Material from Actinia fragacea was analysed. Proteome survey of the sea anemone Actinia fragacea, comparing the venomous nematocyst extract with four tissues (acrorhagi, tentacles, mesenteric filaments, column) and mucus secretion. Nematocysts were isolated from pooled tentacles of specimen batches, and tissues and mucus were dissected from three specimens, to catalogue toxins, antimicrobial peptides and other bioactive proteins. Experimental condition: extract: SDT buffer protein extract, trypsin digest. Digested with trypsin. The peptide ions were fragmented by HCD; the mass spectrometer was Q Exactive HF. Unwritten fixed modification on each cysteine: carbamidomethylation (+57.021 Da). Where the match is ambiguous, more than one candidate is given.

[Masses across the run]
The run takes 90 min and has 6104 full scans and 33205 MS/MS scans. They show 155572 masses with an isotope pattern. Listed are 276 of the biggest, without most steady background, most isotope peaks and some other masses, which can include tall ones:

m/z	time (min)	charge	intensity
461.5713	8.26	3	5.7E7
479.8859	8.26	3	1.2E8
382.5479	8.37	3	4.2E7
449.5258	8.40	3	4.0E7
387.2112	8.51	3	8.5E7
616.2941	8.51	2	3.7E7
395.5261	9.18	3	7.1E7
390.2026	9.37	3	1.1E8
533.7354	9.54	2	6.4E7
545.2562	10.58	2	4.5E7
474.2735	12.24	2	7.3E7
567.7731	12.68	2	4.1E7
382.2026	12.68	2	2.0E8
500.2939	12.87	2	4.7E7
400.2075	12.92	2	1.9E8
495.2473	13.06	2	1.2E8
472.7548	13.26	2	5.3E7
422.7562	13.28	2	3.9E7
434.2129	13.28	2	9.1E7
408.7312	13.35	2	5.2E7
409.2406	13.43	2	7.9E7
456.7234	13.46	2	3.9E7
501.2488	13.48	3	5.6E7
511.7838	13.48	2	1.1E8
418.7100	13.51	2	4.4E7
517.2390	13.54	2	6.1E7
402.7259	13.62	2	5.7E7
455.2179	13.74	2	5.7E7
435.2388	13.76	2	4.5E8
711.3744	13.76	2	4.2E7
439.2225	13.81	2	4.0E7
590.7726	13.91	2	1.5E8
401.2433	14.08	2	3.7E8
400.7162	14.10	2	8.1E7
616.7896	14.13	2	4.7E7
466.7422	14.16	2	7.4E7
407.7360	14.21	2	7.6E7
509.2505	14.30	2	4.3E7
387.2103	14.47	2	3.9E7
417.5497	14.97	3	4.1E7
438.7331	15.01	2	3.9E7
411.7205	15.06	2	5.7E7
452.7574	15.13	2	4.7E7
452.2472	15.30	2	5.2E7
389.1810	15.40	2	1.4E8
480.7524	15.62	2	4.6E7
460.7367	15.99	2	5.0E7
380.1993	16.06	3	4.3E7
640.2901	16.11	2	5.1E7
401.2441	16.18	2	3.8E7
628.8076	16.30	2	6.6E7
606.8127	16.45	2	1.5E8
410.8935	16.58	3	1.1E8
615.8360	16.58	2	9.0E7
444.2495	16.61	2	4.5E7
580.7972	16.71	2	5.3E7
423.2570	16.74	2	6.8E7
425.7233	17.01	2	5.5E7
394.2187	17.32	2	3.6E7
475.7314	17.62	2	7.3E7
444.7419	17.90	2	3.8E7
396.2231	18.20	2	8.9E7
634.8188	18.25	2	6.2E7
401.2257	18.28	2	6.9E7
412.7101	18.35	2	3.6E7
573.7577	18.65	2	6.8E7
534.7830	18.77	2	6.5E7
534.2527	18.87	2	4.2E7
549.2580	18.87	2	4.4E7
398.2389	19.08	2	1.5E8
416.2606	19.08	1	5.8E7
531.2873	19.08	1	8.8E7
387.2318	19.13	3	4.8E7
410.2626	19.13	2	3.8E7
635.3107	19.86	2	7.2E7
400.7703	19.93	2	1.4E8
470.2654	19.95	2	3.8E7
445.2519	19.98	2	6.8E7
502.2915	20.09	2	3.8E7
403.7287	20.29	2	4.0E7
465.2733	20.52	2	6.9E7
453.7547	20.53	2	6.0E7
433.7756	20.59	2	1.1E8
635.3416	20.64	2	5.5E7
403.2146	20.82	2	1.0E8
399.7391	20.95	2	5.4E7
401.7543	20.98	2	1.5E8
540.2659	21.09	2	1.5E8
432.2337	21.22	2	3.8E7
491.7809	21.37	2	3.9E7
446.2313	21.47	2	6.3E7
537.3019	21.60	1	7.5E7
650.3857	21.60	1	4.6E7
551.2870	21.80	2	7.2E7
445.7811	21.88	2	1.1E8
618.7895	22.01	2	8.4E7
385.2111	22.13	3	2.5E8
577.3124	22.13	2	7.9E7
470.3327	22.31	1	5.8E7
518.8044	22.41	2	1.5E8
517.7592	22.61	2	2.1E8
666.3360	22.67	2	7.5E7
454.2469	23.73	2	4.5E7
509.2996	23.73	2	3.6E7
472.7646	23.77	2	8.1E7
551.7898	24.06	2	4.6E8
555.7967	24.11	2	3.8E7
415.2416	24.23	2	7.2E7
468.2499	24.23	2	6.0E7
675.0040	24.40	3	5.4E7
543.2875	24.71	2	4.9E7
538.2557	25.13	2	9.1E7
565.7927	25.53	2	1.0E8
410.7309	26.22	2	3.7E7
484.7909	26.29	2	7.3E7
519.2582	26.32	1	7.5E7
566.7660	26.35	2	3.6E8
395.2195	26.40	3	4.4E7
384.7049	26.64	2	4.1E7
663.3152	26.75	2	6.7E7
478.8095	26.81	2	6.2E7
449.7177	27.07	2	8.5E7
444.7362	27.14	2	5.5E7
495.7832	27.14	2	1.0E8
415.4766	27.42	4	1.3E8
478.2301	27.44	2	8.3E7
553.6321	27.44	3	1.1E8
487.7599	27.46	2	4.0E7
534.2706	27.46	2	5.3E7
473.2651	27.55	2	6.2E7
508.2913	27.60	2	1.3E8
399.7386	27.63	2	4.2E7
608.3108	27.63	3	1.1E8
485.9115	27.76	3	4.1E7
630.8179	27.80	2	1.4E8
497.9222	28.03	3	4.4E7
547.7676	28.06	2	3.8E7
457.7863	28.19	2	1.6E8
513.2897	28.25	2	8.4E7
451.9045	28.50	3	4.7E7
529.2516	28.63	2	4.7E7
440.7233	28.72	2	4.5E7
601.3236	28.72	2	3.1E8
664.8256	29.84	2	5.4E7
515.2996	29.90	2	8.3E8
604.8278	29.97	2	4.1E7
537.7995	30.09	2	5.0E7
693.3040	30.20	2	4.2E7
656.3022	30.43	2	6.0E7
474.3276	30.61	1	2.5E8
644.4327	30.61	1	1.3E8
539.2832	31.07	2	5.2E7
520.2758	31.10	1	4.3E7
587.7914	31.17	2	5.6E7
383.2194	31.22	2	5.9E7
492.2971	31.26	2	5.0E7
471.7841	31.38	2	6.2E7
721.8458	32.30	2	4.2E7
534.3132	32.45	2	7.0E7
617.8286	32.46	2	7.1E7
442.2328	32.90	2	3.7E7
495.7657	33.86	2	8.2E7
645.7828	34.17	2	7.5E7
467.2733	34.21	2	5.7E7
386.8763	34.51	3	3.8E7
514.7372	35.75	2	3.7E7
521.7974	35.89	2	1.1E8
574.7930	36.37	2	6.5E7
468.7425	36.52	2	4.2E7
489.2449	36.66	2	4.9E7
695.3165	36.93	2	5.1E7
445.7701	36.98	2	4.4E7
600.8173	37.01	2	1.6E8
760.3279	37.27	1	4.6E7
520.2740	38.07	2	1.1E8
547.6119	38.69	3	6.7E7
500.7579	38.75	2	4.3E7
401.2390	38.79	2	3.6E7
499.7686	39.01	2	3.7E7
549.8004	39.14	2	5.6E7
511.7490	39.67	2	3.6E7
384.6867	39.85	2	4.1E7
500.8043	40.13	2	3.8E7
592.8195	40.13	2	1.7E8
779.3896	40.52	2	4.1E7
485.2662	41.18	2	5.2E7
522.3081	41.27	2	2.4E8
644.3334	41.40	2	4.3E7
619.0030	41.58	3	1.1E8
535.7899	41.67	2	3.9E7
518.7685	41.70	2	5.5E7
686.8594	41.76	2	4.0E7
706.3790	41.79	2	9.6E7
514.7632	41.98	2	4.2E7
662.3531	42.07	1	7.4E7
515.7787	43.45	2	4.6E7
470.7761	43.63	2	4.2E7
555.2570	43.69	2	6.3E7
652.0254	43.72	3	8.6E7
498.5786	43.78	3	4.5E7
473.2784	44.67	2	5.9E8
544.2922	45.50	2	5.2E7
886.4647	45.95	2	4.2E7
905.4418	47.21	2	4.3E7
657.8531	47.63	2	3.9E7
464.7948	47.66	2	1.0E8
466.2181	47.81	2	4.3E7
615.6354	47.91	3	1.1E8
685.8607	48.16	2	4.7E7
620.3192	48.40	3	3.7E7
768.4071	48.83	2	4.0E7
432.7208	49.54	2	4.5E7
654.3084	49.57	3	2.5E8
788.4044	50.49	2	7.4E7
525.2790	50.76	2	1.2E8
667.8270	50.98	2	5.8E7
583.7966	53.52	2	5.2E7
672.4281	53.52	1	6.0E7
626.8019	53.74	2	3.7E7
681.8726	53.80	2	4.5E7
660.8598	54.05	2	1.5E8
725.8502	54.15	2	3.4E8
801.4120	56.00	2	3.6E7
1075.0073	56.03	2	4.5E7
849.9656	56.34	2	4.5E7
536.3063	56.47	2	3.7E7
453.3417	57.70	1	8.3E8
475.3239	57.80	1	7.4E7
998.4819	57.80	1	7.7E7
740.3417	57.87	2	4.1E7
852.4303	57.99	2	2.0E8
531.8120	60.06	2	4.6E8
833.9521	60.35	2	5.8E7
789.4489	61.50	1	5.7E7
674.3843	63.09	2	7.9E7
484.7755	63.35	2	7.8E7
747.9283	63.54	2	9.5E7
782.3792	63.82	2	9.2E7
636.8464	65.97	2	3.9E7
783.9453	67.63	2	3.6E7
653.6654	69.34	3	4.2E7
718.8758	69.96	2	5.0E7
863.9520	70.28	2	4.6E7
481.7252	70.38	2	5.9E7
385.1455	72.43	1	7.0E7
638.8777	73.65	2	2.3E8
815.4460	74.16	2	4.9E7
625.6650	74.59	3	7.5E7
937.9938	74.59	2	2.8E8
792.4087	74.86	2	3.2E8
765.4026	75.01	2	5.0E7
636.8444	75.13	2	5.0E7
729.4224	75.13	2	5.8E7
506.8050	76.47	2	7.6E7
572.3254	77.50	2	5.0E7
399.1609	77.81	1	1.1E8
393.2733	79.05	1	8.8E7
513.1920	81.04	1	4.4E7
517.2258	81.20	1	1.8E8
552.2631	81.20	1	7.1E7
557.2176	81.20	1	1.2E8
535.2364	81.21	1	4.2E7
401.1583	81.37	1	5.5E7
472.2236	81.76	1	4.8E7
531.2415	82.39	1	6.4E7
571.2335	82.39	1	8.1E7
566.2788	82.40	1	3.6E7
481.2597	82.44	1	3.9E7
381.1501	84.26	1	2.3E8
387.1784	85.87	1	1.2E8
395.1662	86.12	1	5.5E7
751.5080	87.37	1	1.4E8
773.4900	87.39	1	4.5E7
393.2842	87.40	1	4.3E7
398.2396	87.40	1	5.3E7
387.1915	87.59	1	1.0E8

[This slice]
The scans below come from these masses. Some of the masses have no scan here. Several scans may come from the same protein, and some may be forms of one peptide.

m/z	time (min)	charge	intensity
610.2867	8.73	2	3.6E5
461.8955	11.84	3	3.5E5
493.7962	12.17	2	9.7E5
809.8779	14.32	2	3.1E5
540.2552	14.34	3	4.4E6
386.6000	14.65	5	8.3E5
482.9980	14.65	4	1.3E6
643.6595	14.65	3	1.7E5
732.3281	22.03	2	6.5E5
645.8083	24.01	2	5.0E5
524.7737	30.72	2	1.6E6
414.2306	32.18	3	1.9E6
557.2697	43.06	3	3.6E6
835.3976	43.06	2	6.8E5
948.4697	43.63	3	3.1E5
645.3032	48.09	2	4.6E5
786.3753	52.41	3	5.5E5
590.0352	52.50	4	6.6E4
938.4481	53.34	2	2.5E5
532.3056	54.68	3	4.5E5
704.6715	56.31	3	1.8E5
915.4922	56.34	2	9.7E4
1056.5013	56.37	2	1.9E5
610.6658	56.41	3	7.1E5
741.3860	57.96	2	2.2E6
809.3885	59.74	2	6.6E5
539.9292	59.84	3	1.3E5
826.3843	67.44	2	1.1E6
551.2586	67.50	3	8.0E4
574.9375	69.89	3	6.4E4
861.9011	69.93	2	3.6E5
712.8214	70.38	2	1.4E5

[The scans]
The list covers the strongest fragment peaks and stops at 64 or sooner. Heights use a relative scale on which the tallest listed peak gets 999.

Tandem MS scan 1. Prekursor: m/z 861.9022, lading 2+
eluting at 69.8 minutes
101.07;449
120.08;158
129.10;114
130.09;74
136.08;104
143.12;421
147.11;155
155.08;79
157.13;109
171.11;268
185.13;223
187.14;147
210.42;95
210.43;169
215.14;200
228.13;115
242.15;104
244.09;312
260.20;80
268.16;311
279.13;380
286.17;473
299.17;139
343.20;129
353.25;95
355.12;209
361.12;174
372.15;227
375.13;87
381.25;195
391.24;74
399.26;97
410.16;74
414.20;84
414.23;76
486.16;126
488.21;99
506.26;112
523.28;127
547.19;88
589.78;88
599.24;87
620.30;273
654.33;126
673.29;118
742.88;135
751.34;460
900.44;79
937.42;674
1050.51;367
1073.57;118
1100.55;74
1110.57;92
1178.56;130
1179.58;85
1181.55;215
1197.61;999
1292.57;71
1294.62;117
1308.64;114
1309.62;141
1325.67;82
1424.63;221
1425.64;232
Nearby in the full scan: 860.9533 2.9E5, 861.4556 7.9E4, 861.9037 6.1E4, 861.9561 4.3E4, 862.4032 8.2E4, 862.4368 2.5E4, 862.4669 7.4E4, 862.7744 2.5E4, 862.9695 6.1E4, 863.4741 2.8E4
Best hit: AVQDQMLWMNDMLK
Estimated confidence: 0.99
Fragment ions:
937.42  y7
751.34  y6
101.07  immonium Q
143.12  a2
1050.51  y8
620.30  y5
171.11  b2
1425.64  y11 M+1
372.15  QDQ internal
1424.63  y11
1181.55  y9
361.12  MND internal
147.11  y1
299.17  b3
673.29  b6
129.10  y1-H2O
506.26  y4
488.21  DQML internal
547.19  WMND internal
375.13  DQM internal
414.20  b4
260.20  y2
130.09  y1-NH3
391.24  y3
1292.57  y10-NH3

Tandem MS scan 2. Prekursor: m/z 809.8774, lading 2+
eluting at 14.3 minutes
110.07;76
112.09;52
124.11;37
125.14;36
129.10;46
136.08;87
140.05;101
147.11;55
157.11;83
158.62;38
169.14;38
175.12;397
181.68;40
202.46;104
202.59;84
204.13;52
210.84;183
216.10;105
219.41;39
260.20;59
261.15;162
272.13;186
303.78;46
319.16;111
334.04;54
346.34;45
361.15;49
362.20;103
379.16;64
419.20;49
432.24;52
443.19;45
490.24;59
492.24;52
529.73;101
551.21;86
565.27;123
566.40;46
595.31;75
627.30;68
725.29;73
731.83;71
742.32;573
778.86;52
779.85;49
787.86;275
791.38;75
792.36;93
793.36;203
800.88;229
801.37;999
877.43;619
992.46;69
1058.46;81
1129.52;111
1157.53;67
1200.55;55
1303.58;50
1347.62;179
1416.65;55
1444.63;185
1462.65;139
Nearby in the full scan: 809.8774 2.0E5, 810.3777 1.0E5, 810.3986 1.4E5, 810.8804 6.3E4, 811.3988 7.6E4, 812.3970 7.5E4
Best hit: RDFAHDTTNVGTER
Estimated confidence: 0.99
Fragment ions:
801.37  parent-NH3++
877.43  y8
742.32  b6
175.12  y1
800.88  parent-H2O++
272.13  b2
1444.63  b13
1347.62  y12
1462.65  y13
565.27  y10++
1129.52  y10
216.10  TN internal
529.73  b9++
157.11  y1-H2O
1058.46  b9
110.07  immonium H
725.29  b6-NH3
731.83  y13++
992.46  y9
627.30  b5
1157.53  b10
490.24  b4
1200.55  y11
112.09  immonium R-NH3
419.20  b3

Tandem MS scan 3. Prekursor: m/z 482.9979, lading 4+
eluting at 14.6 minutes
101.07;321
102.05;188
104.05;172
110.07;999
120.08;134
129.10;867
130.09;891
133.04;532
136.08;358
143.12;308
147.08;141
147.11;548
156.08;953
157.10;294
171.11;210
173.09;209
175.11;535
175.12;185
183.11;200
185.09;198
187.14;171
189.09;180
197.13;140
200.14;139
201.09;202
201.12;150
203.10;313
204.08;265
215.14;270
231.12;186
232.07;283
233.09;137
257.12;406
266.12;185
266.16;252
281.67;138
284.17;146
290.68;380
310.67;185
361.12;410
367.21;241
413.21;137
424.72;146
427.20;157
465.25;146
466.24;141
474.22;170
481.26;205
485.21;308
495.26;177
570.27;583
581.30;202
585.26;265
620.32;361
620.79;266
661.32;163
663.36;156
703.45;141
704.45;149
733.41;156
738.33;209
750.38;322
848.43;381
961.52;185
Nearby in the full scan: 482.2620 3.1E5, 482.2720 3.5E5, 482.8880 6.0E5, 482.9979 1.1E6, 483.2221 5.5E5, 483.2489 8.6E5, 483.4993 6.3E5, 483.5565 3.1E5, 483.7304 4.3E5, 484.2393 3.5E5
Best hit: KHQTLCAEIDIHQAHK
Estimated confidence: 0.99
Fragment ions:
110.07  immonium H
130.09  y1-NH3
129.10  y1-H2O
147.11  y1
133.04  immonium C(cam)
361.12  CAE internal
848.43  y7
620.32  y5
101.07  immonium Q
266.16  b2
367.21  y6++
481.26  y8++
581.30  y10++
102.05  immonium E
961.52  y8
310.67  y5++
495.26  b4
474.22  HQAH internal
661.32  y11++
733.41  y6
465.25  y4-H2O
284.17  y2
424.72  y7++
466.24  y4-NH3

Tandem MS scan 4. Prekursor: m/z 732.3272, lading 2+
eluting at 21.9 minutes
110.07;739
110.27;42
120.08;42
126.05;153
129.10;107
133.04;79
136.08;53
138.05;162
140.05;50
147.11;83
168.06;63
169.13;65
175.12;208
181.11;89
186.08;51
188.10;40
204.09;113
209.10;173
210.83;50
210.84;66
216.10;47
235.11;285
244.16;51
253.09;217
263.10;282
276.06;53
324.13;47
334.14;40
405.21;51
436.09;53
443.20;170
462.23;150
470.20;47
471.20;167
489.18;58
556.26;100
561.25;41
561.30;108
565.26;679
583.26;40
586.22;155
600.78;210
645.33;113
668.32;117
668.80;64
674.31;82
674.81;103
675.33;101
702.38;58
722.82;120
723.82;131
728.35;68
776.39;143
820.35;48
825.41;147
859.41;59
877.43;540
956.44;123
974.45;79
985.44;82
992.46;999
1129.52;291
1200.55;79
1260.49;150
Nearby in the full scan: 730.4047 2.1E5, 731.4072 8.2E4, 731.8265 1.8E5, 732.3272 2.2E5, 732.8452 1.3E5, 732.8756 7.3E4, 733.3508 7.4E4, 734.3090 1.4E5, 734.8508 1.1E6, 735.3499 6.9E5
Best hit: DFAHDTTNVGTER selected as M+1
Estimated confidence: 0.99
Fragment ions:
992.46  y9
110.07  immonium H
565.26  y10++
877.43  y8
1129.52  y10
235.11  a2
263.10  b2
253.09  HD internal
600.78  y11++
175.12  y1
209.10  AH internal
443.20  a4
471.20  b4
586.22  b5
462.23  y4
776.39  y7
722.82  parent-H2O++
561.30  y5
674.81  y12++ M+1
675.33  y6
556.26  y10-H2O++
181.11  AH-CO internal
674.31  y12++
1200.55  y11
974.45  y9-H2O
859.41  y8-H2O
405.21  y3
216.10  TN internal
324.13  AHD internal
120.08  immonium F
188.10  TN-CO internal
334.14  b3

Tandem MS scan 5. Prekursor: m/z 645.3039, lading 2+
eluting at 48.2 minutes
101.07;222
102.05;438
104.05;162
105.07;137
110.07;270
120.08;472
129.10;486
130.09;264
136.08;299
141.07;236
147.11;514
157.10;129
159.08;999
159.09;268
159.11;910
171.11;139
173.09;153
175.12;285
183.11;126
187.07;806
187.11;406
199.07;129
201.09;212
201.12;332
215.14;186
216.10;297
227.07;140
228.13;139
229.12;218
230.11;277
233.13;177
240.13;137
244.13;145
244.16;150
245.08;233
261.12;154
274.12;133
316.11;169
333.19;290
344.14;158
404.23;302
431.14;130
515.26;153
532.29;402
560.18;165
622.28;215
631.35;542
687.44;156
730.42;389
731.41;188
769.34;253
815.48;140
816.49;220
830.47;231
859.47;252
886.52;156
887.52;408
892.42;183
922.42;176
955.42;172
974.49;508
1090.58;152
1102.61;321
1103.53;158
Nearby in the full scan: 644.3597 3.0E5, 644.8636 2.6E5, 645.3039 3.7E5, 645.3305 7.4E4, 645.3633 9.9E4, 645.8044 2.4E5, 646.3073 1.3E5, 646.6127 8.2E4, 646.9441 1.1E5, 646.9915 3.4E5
Best hit: DAEDEVVQAWK
Estimated confidence: 0.99
Fragment ions:
159.08  a2
187.07  b2
631.35  y5
147.11  y1
974.49  y8
129.10  y1-H2O
102.05  immonium E
532.29  y4
730.42  y6
404.23  y3
333.19  y2
159.09  immonium W
130.09  y1-NH3
859.47  y7
101.07  immonium Q
316.11  b3
560.18  b5
344.14  DEV internal
1103.53  y9
515.26  y4-NH3
431.14  b4

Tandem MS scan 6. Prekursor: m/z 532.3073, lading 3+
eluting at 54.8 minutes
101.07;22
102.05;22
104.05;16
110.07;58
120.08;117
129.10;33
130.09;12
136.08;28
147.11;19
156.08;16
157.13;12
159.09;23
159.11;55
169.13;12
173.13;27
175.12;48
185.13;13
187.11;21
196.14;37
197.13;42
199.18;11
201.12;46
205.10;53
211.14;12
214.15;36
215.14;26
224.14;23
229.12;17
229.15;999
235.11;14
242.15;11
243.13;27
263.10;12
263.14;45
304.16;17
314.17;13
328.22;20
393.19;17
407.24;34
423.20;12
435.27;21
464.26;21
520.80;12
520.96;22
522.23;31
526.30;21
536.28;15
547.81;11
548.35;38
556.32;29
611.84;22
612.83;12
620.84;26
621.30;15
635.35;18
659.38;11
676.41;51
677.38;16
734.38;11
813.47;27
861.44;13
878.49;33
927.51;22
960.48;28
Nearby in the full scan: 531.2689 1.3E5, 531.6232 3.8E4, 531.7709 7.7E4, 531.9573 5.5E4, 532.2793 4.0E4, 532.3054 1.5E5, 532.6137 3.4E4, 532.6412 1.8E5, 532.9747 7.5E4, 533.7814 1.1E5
Best hit: QLIEALNHQLFIR
Estimated confidence: 0.99
Fragment ions:
120.08  immonium F
110.07  immonium H
676.41  y5
175.12  y1
548.35  y4
214.15  a2
407.24  y6++
556.32  y9++
813.47  y6
620.84  y10++
224.14  b2-H2O
611.84  y10-H2O++
927.51  y7
102.05  immonium E
101.07  a1
464.26  y7++
526.30  parent-H2O+++
435.27  y3
677.38  y11++
314.17  IEA internal
520.80  y8++
242.15  b2
547.81  y9-NH3++
659.38  y5-NH3

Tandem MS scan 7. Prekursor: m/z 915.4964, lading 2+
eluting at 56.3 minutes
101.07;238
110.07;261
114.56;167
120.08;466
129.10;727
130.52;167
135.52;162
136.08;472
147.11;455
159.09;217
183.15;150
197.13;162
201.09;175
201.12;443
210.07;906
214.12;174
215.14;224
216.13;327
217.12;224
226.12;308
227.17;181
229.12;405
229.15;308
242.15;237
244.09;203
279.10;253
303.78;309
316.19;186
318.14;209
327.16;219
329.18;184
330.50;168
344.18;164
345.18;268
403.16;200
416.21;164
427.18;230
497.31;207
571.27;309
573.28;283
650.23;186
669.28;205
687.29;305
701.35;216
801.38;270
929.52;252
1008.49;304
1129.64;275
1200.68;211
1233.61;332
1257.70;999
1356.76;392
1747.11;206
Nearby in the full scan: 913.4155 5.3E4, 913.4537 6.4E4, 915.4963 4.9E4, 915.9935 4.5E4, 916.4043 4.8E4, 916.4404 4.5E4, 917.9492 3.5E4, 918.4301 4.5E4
Best hit: SKEEVGATVEAVQELIK
Estimated confidence: 0.99
Fragment ions:
1257.70  y12
129.10  y1-H2O
147.11  y1
1356.76  y13
216.13  b2
573.28  b5
1129.64  y10
345.18  b3
929.52  y8
101.07  immonium Q
327.16  b3-H2O
701.35  b7
1200.68  y11
329.18  VGAT internal

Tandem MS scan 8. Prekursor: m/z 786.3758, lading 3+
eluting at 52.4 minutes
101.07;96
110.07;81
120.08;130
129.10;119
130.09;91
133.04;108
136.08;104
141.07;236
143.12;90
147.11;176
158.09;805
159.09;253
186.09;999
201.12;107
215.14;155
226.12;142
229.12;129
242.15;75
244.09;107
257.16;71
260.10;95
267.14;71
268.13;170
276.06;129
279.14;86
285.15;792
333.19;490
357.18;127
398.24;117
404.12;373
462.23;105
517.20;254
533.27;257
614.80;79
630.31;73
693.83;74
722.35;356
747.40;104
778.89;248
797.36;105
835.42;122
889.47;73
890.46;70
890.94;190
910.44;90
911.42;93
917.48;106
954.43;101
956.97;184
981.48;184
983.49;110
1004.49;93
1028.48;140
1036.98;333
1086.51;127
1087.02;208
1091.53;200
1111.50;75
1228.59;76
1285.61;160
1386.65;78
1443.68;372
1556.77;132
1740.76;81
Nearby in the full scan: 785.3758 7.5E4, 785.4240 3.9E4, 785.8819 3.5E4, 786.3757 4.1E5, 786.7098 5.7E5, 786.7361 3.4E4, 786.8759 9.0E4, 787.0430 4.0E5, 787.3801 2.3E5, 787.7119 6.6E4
Best hit: NAVCDQLIGTGHSDAATIAEWK
Estimated confidence: 0.99
Fragment ions:
186.09  b2
158.09  a2
285.15  b3
333.19  y2
404.12  CDQ internal
1443.68  y14
722.35  y14++
1036.98  y19++
533.27  y4
517.20  CDQL internal
159.09  immonium W
778.89  y15++
1087.02  y20++ M+1
1091.53  y10
890.94  y17-NH3++
956.97  y18++
147.11  y1
268.13  b3-NH3
1285.61  y12
215.14  TI internal
1028.48  y19-NH3++
1556.77  y15
276.06  CD internal
1086.51  y20++
357.18  DQL internal
835.42  y16++
129.10  y1-H2O
133.04  immonium C(cam)
244.09  DQ internal
462.23  y3
747.40  y6
954.43  b9-NH3
101.07  immonium Q
260.10  VC internal
1004.49  y9
130.09  y1-NH3
110.07  immonium H
614.80  y11++
1386.65  y13
1228.59  y11
242.15  QL internal
693.83  y13++
889.47  y8
267.14  b3-H2O
257.16  a3

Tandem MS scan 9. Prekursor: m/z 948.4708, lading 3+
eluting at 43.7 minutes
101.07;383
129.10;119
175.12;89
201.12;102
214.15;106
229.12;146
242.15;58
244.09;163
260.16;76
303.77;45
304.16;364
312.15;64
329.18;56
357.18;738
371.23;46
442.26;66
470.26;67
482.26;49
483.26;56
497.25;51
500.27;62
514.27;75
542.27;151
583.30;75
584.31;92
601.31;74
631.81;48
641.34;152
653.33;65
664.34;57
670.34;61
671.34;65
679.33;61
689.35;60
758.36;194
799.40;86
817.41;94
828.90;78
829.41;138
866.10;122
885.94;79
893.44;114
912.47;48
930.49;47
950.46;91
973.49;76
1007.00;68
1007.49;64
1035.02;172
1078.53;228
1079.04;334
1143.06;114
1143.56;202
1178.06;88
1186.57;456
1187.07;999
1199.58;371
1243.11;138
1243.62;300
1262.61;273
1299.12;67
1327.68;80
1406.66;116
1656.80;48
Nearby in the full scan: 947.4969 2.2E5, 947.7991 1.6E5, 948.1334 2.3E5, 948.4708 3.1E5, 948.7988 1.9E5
Best hit: LDQISESGLEIAQ[Deamidated]EKPESKPEIDER selected as M+2
Estimated confidence: 0.90
Fragment ions:
1187.07  y21++ M+1
357.18  b3
1186.57  y21++
101.07  immonium Q
1199.58  y10
304.16  y2
1079.04  y19++ M+1
1243.62  y22++ M+1
1078.53  y19++
1143.56  y20++ M+1
758.36  y6
1035.02  y18++
229.12  b2
829.41  y14++ M+1
1243.11  y22++
1143.06  y20++
201.12  a2
175.12  y1
1178.06  y21-NH3++
1327.68  y11
828.90  y14++
973.49  y8
470.26  b4
442.26  a4
664.34  y11++
329.18  a3
1656.80  y14

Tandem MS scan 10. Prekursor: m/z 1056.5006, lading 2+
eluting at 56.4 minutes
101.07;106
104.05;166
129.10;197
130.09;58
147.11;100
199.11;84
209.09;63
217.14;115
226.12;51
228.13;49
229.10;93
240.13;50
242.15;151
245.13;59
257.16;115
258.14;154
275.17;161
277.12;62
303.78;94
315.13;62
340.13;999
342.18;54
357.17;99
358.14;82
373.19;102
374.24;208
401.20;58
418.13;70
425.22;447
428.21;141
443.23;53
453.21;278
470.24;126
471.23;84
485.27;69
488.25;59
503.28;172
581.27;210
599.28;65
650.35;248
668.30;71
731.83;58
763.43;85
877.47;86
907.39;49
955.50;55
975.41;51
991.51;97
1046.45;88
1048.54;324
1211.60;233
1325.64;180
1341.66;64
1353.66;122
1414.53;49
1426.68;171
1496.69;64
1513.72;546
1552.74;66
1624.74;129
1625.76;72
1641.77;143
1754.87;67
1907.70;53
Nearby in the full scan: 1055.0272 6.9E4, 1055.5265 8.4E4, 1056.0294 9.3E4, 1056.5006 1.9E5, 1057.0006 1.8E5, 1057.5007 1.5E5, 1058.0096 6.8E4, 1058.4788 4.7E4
Best hit: EPMLQSTNYGNNLFEVQK
Estimated confidence: 0.99
Fragment ions:
340.13  b3-H2O
1513.72  y13
1048.54  y9
453.21  b4-H2O
650.35  y5
1211.60  y10
581.27  b5-H2O
374.24  y3
129.10  y1-H2O
1325.64  y11
503.28  y4
1426.68  y12
104.05  immonium M
275.17  y2
258.14  y2-NH3
242.15  LQ internal
1641.77  y14
1624.74  y14-NH3
470.24  PMLQ internal
257.16  y2-H2O
217.14  ML-CO internal
101.07  immonium Q
373.19  MLQ internal
147.11  y1
357.17  EVQ internal
991.51  y8
229.10  PM internal
1046.45  b9-H2O
877.47  y7
763.43  y6
199.11  a2
471.23  b4
358.14  b3
668.30  b6-H2O
485.27  y4-H2O
1754.87  y15
599.28  b5
1496.69  y13-NH3
209.09  b2-H2O
277.12  FE internal
245.13  ML internal
130.09  y1-NH3
342.18  PML internal
443.23  a4
228.13  NL internal

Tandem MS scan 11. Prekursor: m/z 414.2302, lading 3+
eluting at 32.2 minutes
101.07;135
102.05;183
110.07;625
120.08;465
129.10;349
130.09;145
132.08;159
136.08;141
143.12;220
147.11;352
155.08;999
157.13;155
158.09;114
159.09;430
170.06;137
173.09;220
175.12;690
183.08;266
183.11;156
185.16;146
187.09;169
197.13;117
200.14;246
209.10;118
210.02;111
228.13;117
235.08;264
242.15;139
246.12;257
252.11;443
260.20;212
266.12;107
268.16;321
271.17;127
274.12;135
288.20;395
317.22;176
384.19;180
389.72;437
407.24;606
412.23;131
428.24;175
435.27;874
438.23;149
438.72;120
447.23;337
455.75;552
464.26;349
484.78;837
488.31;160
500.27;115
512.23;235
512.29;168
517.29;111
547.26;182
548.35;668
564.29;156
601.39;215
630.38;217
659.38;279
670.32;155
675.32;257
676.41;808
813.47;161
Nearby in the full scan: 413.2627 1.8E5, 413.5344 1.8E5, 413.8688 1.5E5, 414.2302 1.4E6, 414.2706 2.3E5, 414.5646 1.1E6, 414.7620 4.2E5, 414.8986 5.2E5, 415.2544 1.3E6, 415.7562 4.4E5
Compared with scan 6, the neutral mass is about 354.23 Da lighter. Shared peaks include scan 6's y1, y3, y4, y5, y6, y6++ and y7++.
Best hit: EALNHQLFIR
Estimated confidence: 0.99
Fragment ions:
435.27  y3
676.41  y5
175.12  y1
548.35  y4
110.07  immonium H
407.24  y6++
455.75  y7-NH3++
120.08  immonium F
252.11  NH internal
288.20  y2
464.26  y7++
659.38  y5-NH3
183.08  b2-H2O
675.32  b6-H2O
200.14  LN-CO internal
173.09  a2
102.05  a1
547.26  b5-H2O
512.29  y8-NH3++
813.47  y6
242.15  QL internal
101.07  immonium Q
271.17  y2-NH3
228.13  LN internal
158.09  y1-NH3
266.12  HQ internal

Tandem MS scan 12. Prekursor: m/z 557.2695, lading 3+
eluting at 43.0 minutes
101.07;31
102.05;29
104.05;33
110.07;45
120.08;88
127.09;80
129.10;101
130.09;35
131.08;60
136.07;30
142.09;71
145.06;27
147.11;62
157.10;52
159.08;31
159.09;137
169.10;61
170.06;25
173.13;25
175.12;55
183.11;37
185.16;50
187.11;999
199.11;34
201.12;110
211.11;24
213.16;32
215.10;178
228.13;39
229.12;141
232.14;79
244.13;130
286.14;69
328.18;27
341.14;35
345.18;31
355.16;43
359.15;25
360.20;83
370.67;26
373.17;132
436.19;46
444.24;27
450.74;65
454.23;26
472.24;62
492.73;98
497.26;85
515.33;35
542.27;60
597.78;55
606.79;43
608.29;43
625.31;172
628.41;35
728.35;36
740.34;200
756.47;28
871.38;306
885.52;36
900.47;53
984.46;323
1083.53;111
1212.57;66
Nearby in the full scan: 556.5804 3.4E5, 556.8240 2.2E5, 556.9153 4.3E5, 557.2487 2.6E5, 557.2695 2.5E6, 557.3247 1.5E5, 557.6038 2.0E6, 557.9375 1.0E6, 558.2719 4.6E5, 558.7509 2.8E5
Best hit: DVSGVEVLMDQHQGR
Estimated confidence: 0.99
Fragment ions:
187.11  a2
984.46  y8
871.38  y7
740.34  y6
215.10  b2
625.31  y5
229.12  VE internal
373.17  SGVE internal
244.13  VSG internal
1083.53  y9
201.12  VE-CO internal
129.10  GV-CO internal
492.73  y8++
497.26  y4
360.20  y3
232.14  y2
286.14  GVE internal
1212.57  y10
542.27  y9++
597.78  y10-H2O++
175.12  y1
157.10  GV internal
185.16  VL-CO internal
436.19  y7++
110.07  immonium H
606.79  y10++
608.29  y5-NH3
728.35  y13++
341.14  b4-H2O
104.05  immonium M
213.16  VL internal
101.07  immonium Q
102.05  immonium E
145.06  SG internal
328.18  VEV internal
370.67  y6++
359.15  b4
211.11  VE-H2O internal

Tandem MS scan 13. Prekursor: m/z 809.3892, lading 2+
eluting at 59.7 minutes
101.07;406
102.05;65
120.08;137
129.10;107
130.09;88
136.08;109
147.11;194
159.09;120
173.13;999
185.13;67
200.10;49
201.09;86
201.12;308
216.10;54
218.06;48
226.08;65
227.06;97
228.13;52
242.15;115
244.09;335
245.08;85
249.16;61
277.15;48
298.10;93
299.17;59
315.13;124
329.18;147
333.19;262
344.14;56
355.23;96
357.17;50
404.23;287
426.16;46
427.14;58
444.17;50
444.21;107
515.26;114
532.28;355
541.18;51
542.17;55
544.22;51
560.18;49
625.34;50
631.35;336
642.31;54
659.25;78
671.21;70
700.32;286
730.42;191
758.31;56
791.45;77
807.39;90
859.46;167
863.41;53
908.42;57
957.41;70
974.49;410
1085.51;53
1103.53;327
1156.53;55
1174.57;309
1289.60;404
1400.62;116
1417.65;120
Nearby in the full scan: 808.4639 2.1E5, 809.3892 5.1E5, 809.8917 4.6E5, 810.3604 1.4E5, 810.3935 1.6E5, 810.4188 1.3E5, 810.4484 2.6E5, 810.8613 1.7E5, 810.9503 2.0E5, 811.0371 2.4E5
Relative to scan 5, the neutral mass is about 328.17 Da heavier. Recurring here: scan 5's y2, y3, y4, y5, y6, y7, y8 and y9.
Best hit: SIQDAEDEVVQAWK
Estimated confidence: 0.99
Fragment ions:
173.13  a2
974.49  y8
101.07  immonium Q
1289.60  y11
532.28  y4
631.35  y5
244.09  QD internal
1103.53  y9
1174.57  y10
201.12  b2
404.23  y3
700.32  y12-H2O++
333.19  y2
147.11  y1
730.42  y6
859.46  y7
329.18  b3
315.13  QDA internal
159.09  immonium W
1417.65  y12
1400.62  y12-NH3
242.15  IQ internal
515.26  y4-NH3
444.21  b4
129.10  y1-H2O
227.06  ED-H2O internal
130.09  y1-NH3
201.09  AE internal
245.08  ED internal
102.05  immonium E
299.17  VQA internal
344.14  DEV internal
216.10  QD-CO internal
1085.51  y9-H2O
228.13  VQ internal
444.17  QDAE internal
357.17  IQD internal
200.10  QA internal

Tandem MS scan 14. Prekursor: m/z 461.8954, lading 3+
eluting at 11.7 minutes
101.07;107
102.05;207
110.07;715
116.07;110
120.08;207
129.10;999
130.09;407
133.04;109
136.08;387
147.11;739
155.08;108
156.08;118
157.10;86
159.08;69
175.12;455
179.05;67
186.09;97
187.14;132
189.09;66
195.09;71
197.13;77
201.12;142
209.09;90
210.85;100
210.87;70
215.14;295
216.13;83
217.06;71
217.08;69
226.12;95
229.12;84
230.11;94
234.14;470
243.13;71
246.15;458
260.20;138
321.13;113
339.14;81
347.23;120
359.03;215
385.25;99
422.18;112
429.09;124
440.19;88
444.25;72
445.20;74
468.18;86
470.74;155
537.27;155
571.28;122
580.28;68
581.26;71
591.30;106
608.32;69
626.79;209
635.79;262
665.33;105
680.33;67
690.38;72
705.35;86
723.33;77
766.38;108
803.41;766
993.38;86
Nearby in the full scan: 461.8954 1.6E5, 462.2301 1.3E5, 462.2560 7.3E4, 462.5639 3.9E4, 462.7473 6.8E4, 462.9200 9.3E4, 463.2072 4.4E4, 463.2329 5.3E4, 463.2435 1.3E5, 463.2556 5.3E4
Best hit: IESNHPESETIK
Estimated confidence: 0.99
Fragment ions:
129.10  y1-H2O
803.41  y7
147.11  y1
110.07  immonium H
130.09  y1-NH3
215.14  a2
635.79  y11++
626.79  y11-H2O++
102.05  immonium E
470.74  y8++
260.20  y2
571.28  y10++
321.13  SNH-H2O internal
468.18  ESNH internal
339.14  SNH internal
243.13  b2

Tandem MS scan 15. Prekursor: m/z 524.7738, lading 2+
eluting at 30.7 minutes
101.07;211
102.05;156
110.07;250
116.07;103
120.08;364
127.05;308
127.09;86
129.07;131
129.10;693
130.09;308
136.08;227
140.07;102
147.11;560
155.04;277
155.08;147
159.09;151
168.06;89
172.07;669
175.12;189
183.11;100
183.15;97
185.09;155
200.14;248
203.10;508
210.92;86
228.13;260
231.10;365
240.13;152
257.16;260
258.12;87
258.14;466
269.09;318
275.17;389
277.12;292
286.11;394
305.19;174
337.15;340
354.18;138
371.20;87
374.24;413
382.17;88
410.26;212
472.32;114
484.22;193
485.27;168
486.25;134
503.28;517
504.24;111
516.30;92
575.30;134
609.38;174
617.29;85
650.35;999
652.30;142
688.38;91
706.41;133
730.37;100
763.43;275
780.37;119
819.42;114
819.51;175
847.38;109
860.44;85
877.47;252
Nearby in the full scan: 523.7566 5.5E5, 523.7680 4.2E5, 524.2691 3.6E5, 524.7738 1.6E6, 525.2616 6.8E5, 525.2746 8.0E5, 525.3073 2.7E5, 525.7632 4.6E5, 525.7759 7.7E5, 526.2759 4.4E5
Against scan 10, this peptide measures about 1063.45 Da lighter. Shared peaks include scan 10's y1, y2, y3, y4, y5, y6 and y7.
Best hit: GNNLFEVQK
Estimated confidence: 0.99
Fragment ions:
650.35  y5
129.10  y1-H2O
172.07  b2
147.11  y1
503.28  y4
258.14  y2-NH3
374.24  y3
286.11  b3
275.17  y2
120.08  immonium F
269.09  b3-NH3
130.09  y1-NH3
277.12  FE internal
155.04  b2-NH3
763.43  y6
228.13  NL internal
257.16  y2-H2O
877.47  y7
200.14  NL-CO internal
101.07  immonium Q
485.27  y4-H2O
102.05  immonium E
486.25  y4-NH3
504.24  NLFE internal
382.17  b4-NH3
258.12  a3
860.44  y7-NH3

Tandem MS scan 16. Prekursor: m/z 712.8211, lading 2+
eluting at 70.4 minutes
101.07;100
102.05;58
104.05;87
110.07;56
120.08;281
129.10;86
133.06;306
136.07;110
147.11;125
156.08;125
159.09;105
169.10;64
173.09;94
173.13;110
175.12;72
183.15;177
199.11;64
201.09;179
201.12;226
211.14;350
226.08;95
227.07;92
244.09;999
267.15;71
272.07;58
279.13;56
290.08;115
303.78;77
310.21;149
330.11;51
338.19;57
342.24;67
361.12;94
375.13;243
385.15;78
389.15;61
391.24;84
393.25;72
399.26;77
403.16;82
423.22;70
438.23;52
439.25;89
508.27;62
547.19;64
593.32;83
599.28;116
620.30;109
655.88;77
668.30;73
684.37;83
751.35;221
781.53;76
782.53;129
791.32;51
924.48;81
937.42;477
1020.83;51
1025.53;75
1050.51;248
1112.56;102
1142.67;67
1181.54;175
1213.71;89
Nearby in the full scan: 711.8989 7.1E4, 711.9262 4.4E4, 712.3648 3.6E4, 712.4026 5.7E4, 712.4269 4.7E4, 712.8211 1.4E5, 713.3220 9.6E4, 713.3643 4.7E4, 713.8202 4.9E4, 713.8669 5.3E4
Relative to scan 1, this peptide measures about 298.16 Da lighter. Shared peaks include that scan's y1, y3, y5, y6, y7, y8 and y9. Moved by the same mass: that scan's b6 to 375.13 (b3 here).
Best hit: DQMLWMNDMLK
Estimated confidence: 0.99
Fragment ions:
244.09  b2
937.42  y7
1050.51  y8
375.13  b3
751.35  y6
1181.54  y9
147.11  y1
620.30  y5
159.09  immonium W
101.07  immonium Q
226.08  b2-H2O
361.12  MND internal
227.07  b2-NH3
104.05  immonium M
129.10  y1-H2O
391.24  y3
547.19  WMND internal

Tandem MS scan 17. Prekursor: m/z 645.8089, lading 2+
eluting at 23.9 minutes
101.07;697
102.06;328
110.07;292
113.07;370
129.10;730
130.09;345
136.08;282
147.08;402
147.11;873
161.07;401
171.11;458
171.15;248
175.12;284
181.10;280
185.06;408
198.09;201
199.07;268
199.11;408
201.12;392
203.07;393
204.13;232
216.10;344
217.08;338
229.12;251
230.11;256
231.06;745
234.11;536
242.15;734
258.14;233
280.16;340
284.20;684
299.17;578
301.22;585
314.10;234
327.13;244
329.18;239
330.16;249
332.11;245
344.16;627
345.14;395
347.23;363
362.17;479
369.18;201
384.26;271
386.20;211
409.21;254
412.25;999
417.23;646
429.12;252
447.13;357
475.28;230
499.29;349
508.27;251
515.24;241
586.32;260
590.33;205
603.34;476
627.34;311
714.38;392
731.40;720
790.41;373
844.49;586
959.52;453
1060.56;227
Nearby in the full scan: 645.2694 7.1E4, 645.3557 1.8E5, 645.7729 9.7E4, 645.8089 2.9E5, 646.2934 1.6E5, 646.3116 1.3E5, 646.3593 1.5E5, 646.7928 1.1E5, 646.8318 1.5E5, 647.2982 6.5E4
Best hit: DDTDLQQQSLK
Estimated confidence: 0.99
Fragment ions:
147.11  y1
231.06  b2
129.10  y1-H2O
731.40  y6
101.07  immonium Q
344.16  QQS internal
844.49  y7
603.34  y5
959.52  y8
203.07  a2
714.38  y6-NH3
347.23  y3
447.13  b4
130.09  y1-NH3
586.32  y5-NH3
429.12  b4-H2O
330.16  TDL internal
332.11  b3
329.18  QSL internal
314.10  b3-H2O
475.28  y4
1060.56  y9

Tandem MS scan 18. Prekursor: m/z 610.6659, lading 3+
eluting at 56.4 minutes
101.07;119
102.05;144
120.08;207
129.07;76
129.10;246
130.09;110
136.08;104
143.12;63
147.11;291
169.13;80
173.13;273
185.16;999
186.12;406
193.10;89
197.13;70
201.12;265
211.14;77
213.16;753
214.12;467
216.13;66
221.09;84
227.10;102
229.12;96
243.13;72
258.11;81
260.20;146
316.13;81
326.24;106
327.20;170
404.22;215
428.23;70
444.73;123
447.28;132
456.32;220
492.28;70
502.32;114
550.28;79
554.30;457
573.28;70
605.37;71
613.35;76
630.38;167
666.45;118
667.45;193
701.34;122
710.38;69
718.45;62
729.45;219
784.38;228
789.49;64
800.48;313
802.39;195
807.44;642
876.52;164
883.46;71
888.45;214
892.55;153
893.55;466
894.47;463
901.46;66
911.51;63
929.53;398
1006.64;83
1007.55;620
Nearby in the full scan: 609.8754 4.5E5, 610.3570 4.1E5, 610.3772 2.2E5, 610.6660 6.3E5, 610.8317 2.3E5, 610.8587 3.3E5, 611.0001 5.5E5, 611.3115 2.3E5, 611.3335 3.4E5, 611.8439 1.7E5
Same neutral mass as scan 7, at another charge and at about the same time. Recurring here: that scan's b2, b5, b7, y1 and y8.
Best hit: SKEEVGATVEAVQELIK
Estimated confidence: 0.99
Fragment ions:
929.53  y8
800.48  y7
147.11  y1
129.10  y1-H2O
784.38  b8-H2O
729.45  y6
802.39  b8
630.38  y5
260.20  y2
102.05  immonium E
701.34  b7
101.07  immonium Q
502.32  y4
130.09  y1-NH3
613.35  y5-NH3
573.28  b5
216.13  b2
901.46  b9
911.51  y8-H2O

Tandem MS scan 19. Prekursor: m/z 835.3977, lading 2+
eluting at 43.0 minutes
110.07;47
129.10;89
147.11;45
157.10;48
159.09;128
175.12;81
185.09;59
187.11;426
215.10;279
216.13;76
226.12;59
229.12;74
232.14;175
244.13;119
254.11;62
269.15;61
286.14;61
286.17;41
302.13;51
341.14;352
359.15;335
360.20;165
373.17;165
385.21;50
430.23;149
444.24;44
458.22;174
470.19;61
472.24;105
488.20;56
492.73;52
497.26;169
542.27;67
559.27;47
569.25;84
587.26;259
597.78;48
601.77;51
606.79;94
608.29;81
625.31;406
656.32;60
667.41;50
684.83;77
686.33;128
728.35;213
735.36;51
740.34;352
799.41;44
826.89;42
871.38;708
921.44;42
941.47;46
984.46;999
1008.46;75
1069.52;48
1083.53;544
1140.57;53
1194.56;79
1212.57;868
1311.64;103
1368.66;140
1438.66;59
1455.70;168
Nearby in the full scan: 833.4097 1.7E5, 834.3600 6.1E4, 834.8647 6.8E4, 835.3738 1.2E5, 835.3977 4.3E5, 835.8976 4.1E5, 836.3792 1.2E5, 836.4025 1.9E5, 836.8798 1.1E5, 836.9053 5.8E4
The same neutral mass as scan 12, at another charge and at about the same time. The peaks in common include that scan's y6, y7, y8, y8++, y9, y10, y10++ and y13++.
Best hit: DVSGVEVLMDQHQGR
Estimated confidence: 0.99
Fragment ions:
984.46  y8
1212.57  y10
871.38  y7
1083.53  y9
187.11  a2
625.31  y5
341.14  b4-H2O
740.34  y6
359.15  b4
215.10  b2
587.26  b6
728.35  y13++
232.14  y2
458.22  b5
497.26  y4
1455.70  y13
373.17  SGVE internal
360.20  y3
430.23  a5
1368.66  y12
686.33  b7
244.13  VSG internal
1311.64  y11
606.79  y10++
129.10  GV-CO internal
569.25  b6-H2O
175.12  y1
608.29  y5-NH3
1194.56  y10-H2O
684.83  y12++
229.12  VE internal
286.14  GVE internal
656.32  y11++
1438.66  b13
226.12  VSG-H2O internal
492.73  y8++
302.13  b3
385.21  GVEV internal
597.78  y10-H2O++
157.10  GV internal
559.27  a6
110.07  immonium H
799.41  b8
826.89  parent-NH3++

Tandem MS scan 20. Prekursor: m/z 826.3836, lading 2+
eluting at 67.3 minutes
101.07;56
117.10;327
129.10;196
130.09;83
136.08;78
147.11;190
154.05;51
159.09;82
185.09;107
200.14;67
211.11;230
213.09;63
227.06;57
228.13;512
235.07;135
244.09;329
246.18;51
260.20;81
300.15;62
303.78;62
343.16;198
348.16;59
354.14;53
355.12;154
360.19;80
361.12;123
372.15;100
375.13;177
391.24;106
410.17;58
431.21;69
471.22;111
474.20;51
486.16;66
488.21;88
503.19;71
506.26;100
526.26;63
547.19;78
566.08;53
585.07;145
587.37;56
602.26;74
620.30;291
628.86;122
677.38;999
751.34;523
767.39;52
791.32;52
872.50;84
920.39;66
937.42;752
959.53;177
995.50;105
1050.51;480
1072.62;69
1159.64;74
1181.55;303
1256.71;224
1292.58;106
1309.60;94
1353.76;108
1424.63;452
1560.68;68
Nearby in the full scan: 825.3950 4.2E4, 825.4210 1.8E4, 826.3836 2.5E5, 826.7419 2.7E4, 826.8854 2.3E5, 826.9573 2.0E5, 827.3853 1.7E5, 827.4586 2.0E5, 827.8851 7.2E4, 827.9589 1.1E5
Relative to scan 1, this peptide measures about 71.04 Da lighter. Recurring here: scan 1's y3, y4, y5, y6, y7, y8, y9 and y11. Moved by the same mass: scan 1's b3 to 228.13 (b2 here), b4 to 343.16 (b3 here), b6 to 602.26 (b5 here).
Best hit: VQDQMLWMNDMLK
Estimated confidence: 0.99
Fragment ions:
937.42  y7
751.34  y6
228.13  b2
1050.51  y8
1424.63  y11
244.09  QD internal
1181.55  y9
620.30  y5
211.11  b2-NH3
343.16  b3
129.10  y1-H2O
147.11  y1
375.13  DQM internal
361.12  MND internal
471.22  b4
1292.58  y10-NH3
391.24  y3
506.26  y4
372.15  QDQ internal
1309.60  y10
488.21  DQML internal
130.09  y1-NH3
159.09  immonium W
260.20  y2
547.19  WMND internal
602.26  b5
503.19  QDQM internal
431.21  MLW internal
200.14  a2
920.39  y7-NH3
101.07  immonium Q
474.20  NDML internal

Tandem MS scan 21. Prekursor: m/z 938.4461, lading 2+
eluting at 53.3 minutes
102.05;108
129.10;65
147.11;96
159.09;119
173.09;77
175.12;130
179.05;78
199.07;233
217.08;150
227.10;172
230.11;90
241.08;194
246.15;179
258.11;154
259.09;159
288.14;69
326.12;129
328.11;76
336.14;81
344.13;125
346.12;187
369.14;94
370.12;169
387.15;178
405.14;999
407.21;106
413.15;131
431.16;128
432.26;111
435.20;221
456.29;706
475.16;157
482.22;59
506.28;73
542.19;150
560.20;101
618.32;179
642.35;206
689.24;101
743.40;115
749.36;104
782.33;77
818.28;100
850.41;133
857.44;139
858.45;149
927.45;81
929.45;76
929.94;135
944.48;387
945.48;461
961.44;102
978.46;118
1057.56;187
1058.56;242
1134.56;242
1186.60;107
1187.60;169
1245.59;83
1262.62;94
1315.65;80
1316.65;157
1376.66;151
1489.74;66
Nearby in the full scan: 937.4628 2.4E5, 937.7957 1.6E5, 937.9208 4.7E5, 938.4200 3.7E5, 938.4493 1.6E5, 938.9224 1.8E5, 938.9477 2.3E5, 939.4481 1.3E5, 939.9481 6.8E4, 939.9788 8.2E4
Best hit: QEELNQGVQTMGEWVK
Estimated confidence: 0.99
Fragment ions:
1134.56  y10
241.08  b2-NH3
618.32  y5
387.15  b3
370.12  b3-NH3
258.11  b2
1376.66  y12
929.94  parent-H2O++ M+1
850.41  y7
159.09  immonium W
978.46  y8
432.26  y3
102.05  immonium E
749.36  y6
961.44  y8-NH3
147.11  y1
369.14  b3-H2O
1262.62  y11
230.11  a2
1245.59  y11-NH3
782.33  b7-NH3
929.45  parent-H2O++
1489.74  y13
129.10  y1-H2O
482.22  b4-H2O

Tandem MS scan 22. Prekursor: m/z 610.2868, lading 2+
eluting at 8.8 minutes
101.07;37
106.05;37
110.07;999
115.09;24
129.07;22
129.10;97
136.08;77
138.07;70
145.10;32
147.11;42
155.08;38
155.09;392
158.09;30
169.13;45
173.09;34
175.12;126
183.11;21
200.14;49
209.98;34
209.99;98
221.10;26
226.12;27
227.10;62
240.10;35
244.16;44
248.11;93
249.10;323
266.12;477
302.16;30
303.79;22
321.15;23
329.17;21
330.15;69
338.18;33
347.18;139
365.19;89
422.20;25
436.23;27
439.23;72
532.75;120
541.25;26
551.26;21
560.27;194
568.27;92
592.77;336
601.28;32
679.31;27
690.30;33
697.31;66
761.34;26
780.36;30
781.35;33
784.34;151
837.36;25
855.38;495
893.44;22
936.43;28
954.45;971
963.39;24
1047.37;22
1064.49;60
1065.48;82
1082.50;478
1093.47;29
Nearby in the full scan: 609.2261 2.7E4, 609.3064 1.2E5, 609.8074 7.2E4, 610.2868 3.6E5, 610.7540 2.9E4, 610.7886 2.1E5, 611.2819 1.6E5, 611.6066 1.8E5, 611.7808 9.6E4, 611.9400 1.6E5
Best hit: HQVASEETYR
Estimated confidence: 0.99
Fragment ions:
110.07  immonium H
954.45  y8
855.38  y7
1082.50  y9
266.12  b2
249.10  b2-NH3
784.34  y6
347.18  b3-H2O
175.12  y1
532.75  y9-H2O++
248.11  b2-H2O
568.27  y4
365.19  b3
1065.48  y9-NH3
136.08  immonium Y
439.23  y3
697.31  y5
1064.49  y9-H2O
101.07  immonium Q
781.35  b7
338.18  y2
601.28  parent-H2O++
158.09  y1-NH3
936.43  y8-H2O
679.31  y5-H2O
436.23  b4
422.20  y3-NH3
837.36  y7-H2O
321.15  y2-NH3

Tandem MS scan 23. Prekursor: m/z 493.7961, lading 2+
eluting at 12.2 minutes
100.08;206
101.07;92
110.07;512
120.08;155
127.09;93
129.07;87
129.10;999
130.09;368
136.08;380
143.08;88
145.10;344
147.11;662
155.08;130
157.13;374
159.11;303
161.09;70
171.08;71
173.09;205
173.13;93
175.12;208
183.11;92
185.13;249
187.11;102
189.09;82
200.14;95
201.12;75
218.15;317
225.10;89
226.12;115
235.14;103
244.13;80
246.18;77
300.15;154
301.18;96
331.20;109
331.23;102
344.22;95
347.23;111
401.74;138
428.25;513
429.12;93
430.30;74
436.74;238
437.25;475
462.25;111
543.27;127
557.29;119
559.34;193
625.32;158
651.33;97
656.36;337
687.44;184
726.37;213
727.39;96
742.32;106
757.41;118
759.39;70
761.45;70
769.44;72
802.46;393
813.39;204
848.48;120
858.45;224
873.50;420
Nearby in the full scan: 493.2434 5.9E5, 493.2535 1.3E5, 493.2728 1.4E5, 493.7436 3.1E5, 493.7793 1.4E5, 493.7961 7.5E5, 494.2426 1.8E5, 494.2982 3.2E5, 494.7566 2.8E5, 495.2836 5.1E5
Best hit: IADKEVIAK
Estimated confidence: 0.99
Fragment ions:
129.10  y1-H2O
147.11  y1
428.25  b4
437.25  y8++
873.50  y8
802.46  y7
157.13  a2
130.09  y1-NH3
656.36  b6
218.15  y2
185.13  b2
559.34  y5
687.44  y6
300.15  b3
401.74  y7++
557.29  b5
331.23  y3
344.22  y6++
200.14  y2-H2O
244.13  DK internal
201.12  y2-NH3
430.30  y4
769.44  b7

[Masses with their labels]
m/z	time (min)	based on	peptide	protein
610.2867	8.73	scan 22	HQVASEETYR	Spectrin beta chain (A0A6P8HCV3)
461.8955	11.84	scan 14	IESNHPESETIK	Spectrin beta chain (A0A6P8HCV3)
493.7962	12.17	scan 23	IADKEVIAK	Spectrin beta chain (A0A6P8HCV3)
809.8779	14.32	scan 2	RDFAHDTTNVGTER	Spectrin beta chain (A0A6P8HCV3)
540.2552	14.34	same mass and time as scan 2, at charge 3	RDFAHDTTNVGTER	Spectrin beta chain (A0A6P8HCV3)
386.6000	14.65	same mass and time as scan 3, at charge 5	KHQTLCAEIDIHQAHK	Spectrin beta chain (A0A6P8HCV3)
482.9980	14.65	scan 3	KHQTLCAEIDIHQAHK	Spectrin beta chain (A0A6P8HCV3)
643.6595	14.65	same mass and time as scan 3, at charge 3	KHQTLCAEIDIHQAHK	Spectrin beta chain (A0A6P8HCV3)
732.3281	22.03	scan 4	DFAHDTTNVGTER selected as M+1	Spectrin beta chain (A0A6P8HCV3)
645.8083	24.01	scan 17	DDTDLQQQSLK	Spectrin beta chain (A0A6P8HCV3)
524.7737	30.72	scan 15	GNNLFEVQK	Spectrin beta chain (A0A6P8HCV3)
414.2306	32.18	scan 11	EALNHQLFIR	Spectrin beta chain (A0A6P8HCV3)
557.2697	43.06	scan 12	DVSGVEVLMDQHQGR	Spectrin beta chain (A0A6P8HCV3)
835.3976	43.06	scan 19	DVSGVEVLMDQHQGR	Spectrin beta chain (A0A6P8HCV3)
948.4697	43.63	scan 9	LDQISESGLEIAQ[Deamidated]EKPESKPEIDER selected as M+2	Spectrin beta chain (A0A6P8HCV3)
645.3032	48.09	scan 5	DAEDEVVQAWK	Spectrin beta chain (A0A6P8HCV3)
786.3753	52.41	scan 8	NAVCDQLIGTGHSDAATIAEWK	Spectrin beta chain (A0A6P8HCV3)
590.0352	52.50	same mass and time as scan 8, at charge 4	NAVCDQLIGTGHSDAATIAEWK	Spectrin beta chain (A0A6P8HCV3)
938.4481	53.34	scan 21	QEELNQGVQTMGEWVK	Spectrin beta chain (A0A6P8HCV3)
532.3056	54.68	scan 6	QLIEALNHQLFIR	Spectrin beta chain (A0A6P8HCV3)
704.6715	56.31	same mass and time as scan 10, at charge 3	EPMLQSTNYGNNLFEVQK	Spectrin beta chain (A0A6P8HCV3)
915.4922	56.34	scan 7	SKEEVGATVEAVQELIK	Spectrin beta chain (A0A6P8HCV3)
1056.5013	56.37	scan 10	EPMLQSTNYGNNLFEVQK	Spectrin beta chain (A0A6P8HCV3)
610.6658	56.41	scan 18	SKEEVGATVEAVQELIK	Spectrin beta chain (A0A6P8HCV3)
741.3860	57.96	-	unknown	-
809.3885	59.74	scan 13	SIQDAEDEVVQAWK	Spectrin beta chain (A0A6P8HCV3)
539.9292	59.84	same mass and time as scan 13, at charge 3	SIQDAEDEVVQAWK	Spectrin beta chain (A0A6P8HCV3)
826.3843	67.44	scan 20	VQDQMLWMNDMLK	Spectrin beta chain (A0A6P8HCV3)
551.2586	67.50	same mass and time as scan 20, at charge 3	VQDQMLWMNDMLK	Spectrin beta chain (A0A6P8HCV3)
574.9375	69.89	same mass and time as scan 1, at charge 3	AVQDQMLWMNDMLK	Spectrin beta chain (A0A6P8HCV3)
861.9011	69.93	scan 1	AVQDQMLWMNDMLK	Spectrin beta chain (A0A6P8HCV3)
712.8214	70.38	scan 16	DQMLWMNDMLK	Spectrin beta chain (A0A6P8HCV3)

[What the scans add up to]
- Scans 1, 2, 3, 4, 5, 6, 7, 8, 9, 10, 11, 12, 13, 14, 15, 16, 17, 18, 19, 20, 21, 22 and 23: 21 peptides of Spectrin beta chain (LOC116290061, A0A6P8HCV3, Actinia tenebrosa). These scans cover residues 1176-1186, 1209-1221, 1238-1254, 1340-1349, 1375-1399, 1427-1442, 1551-1568, 1572-1587, 1704-1715, 1759-1767, 1786-1799, 1804-1825, 1926-1939, 1964-1977 and 1987-2001 of its 2363 residues.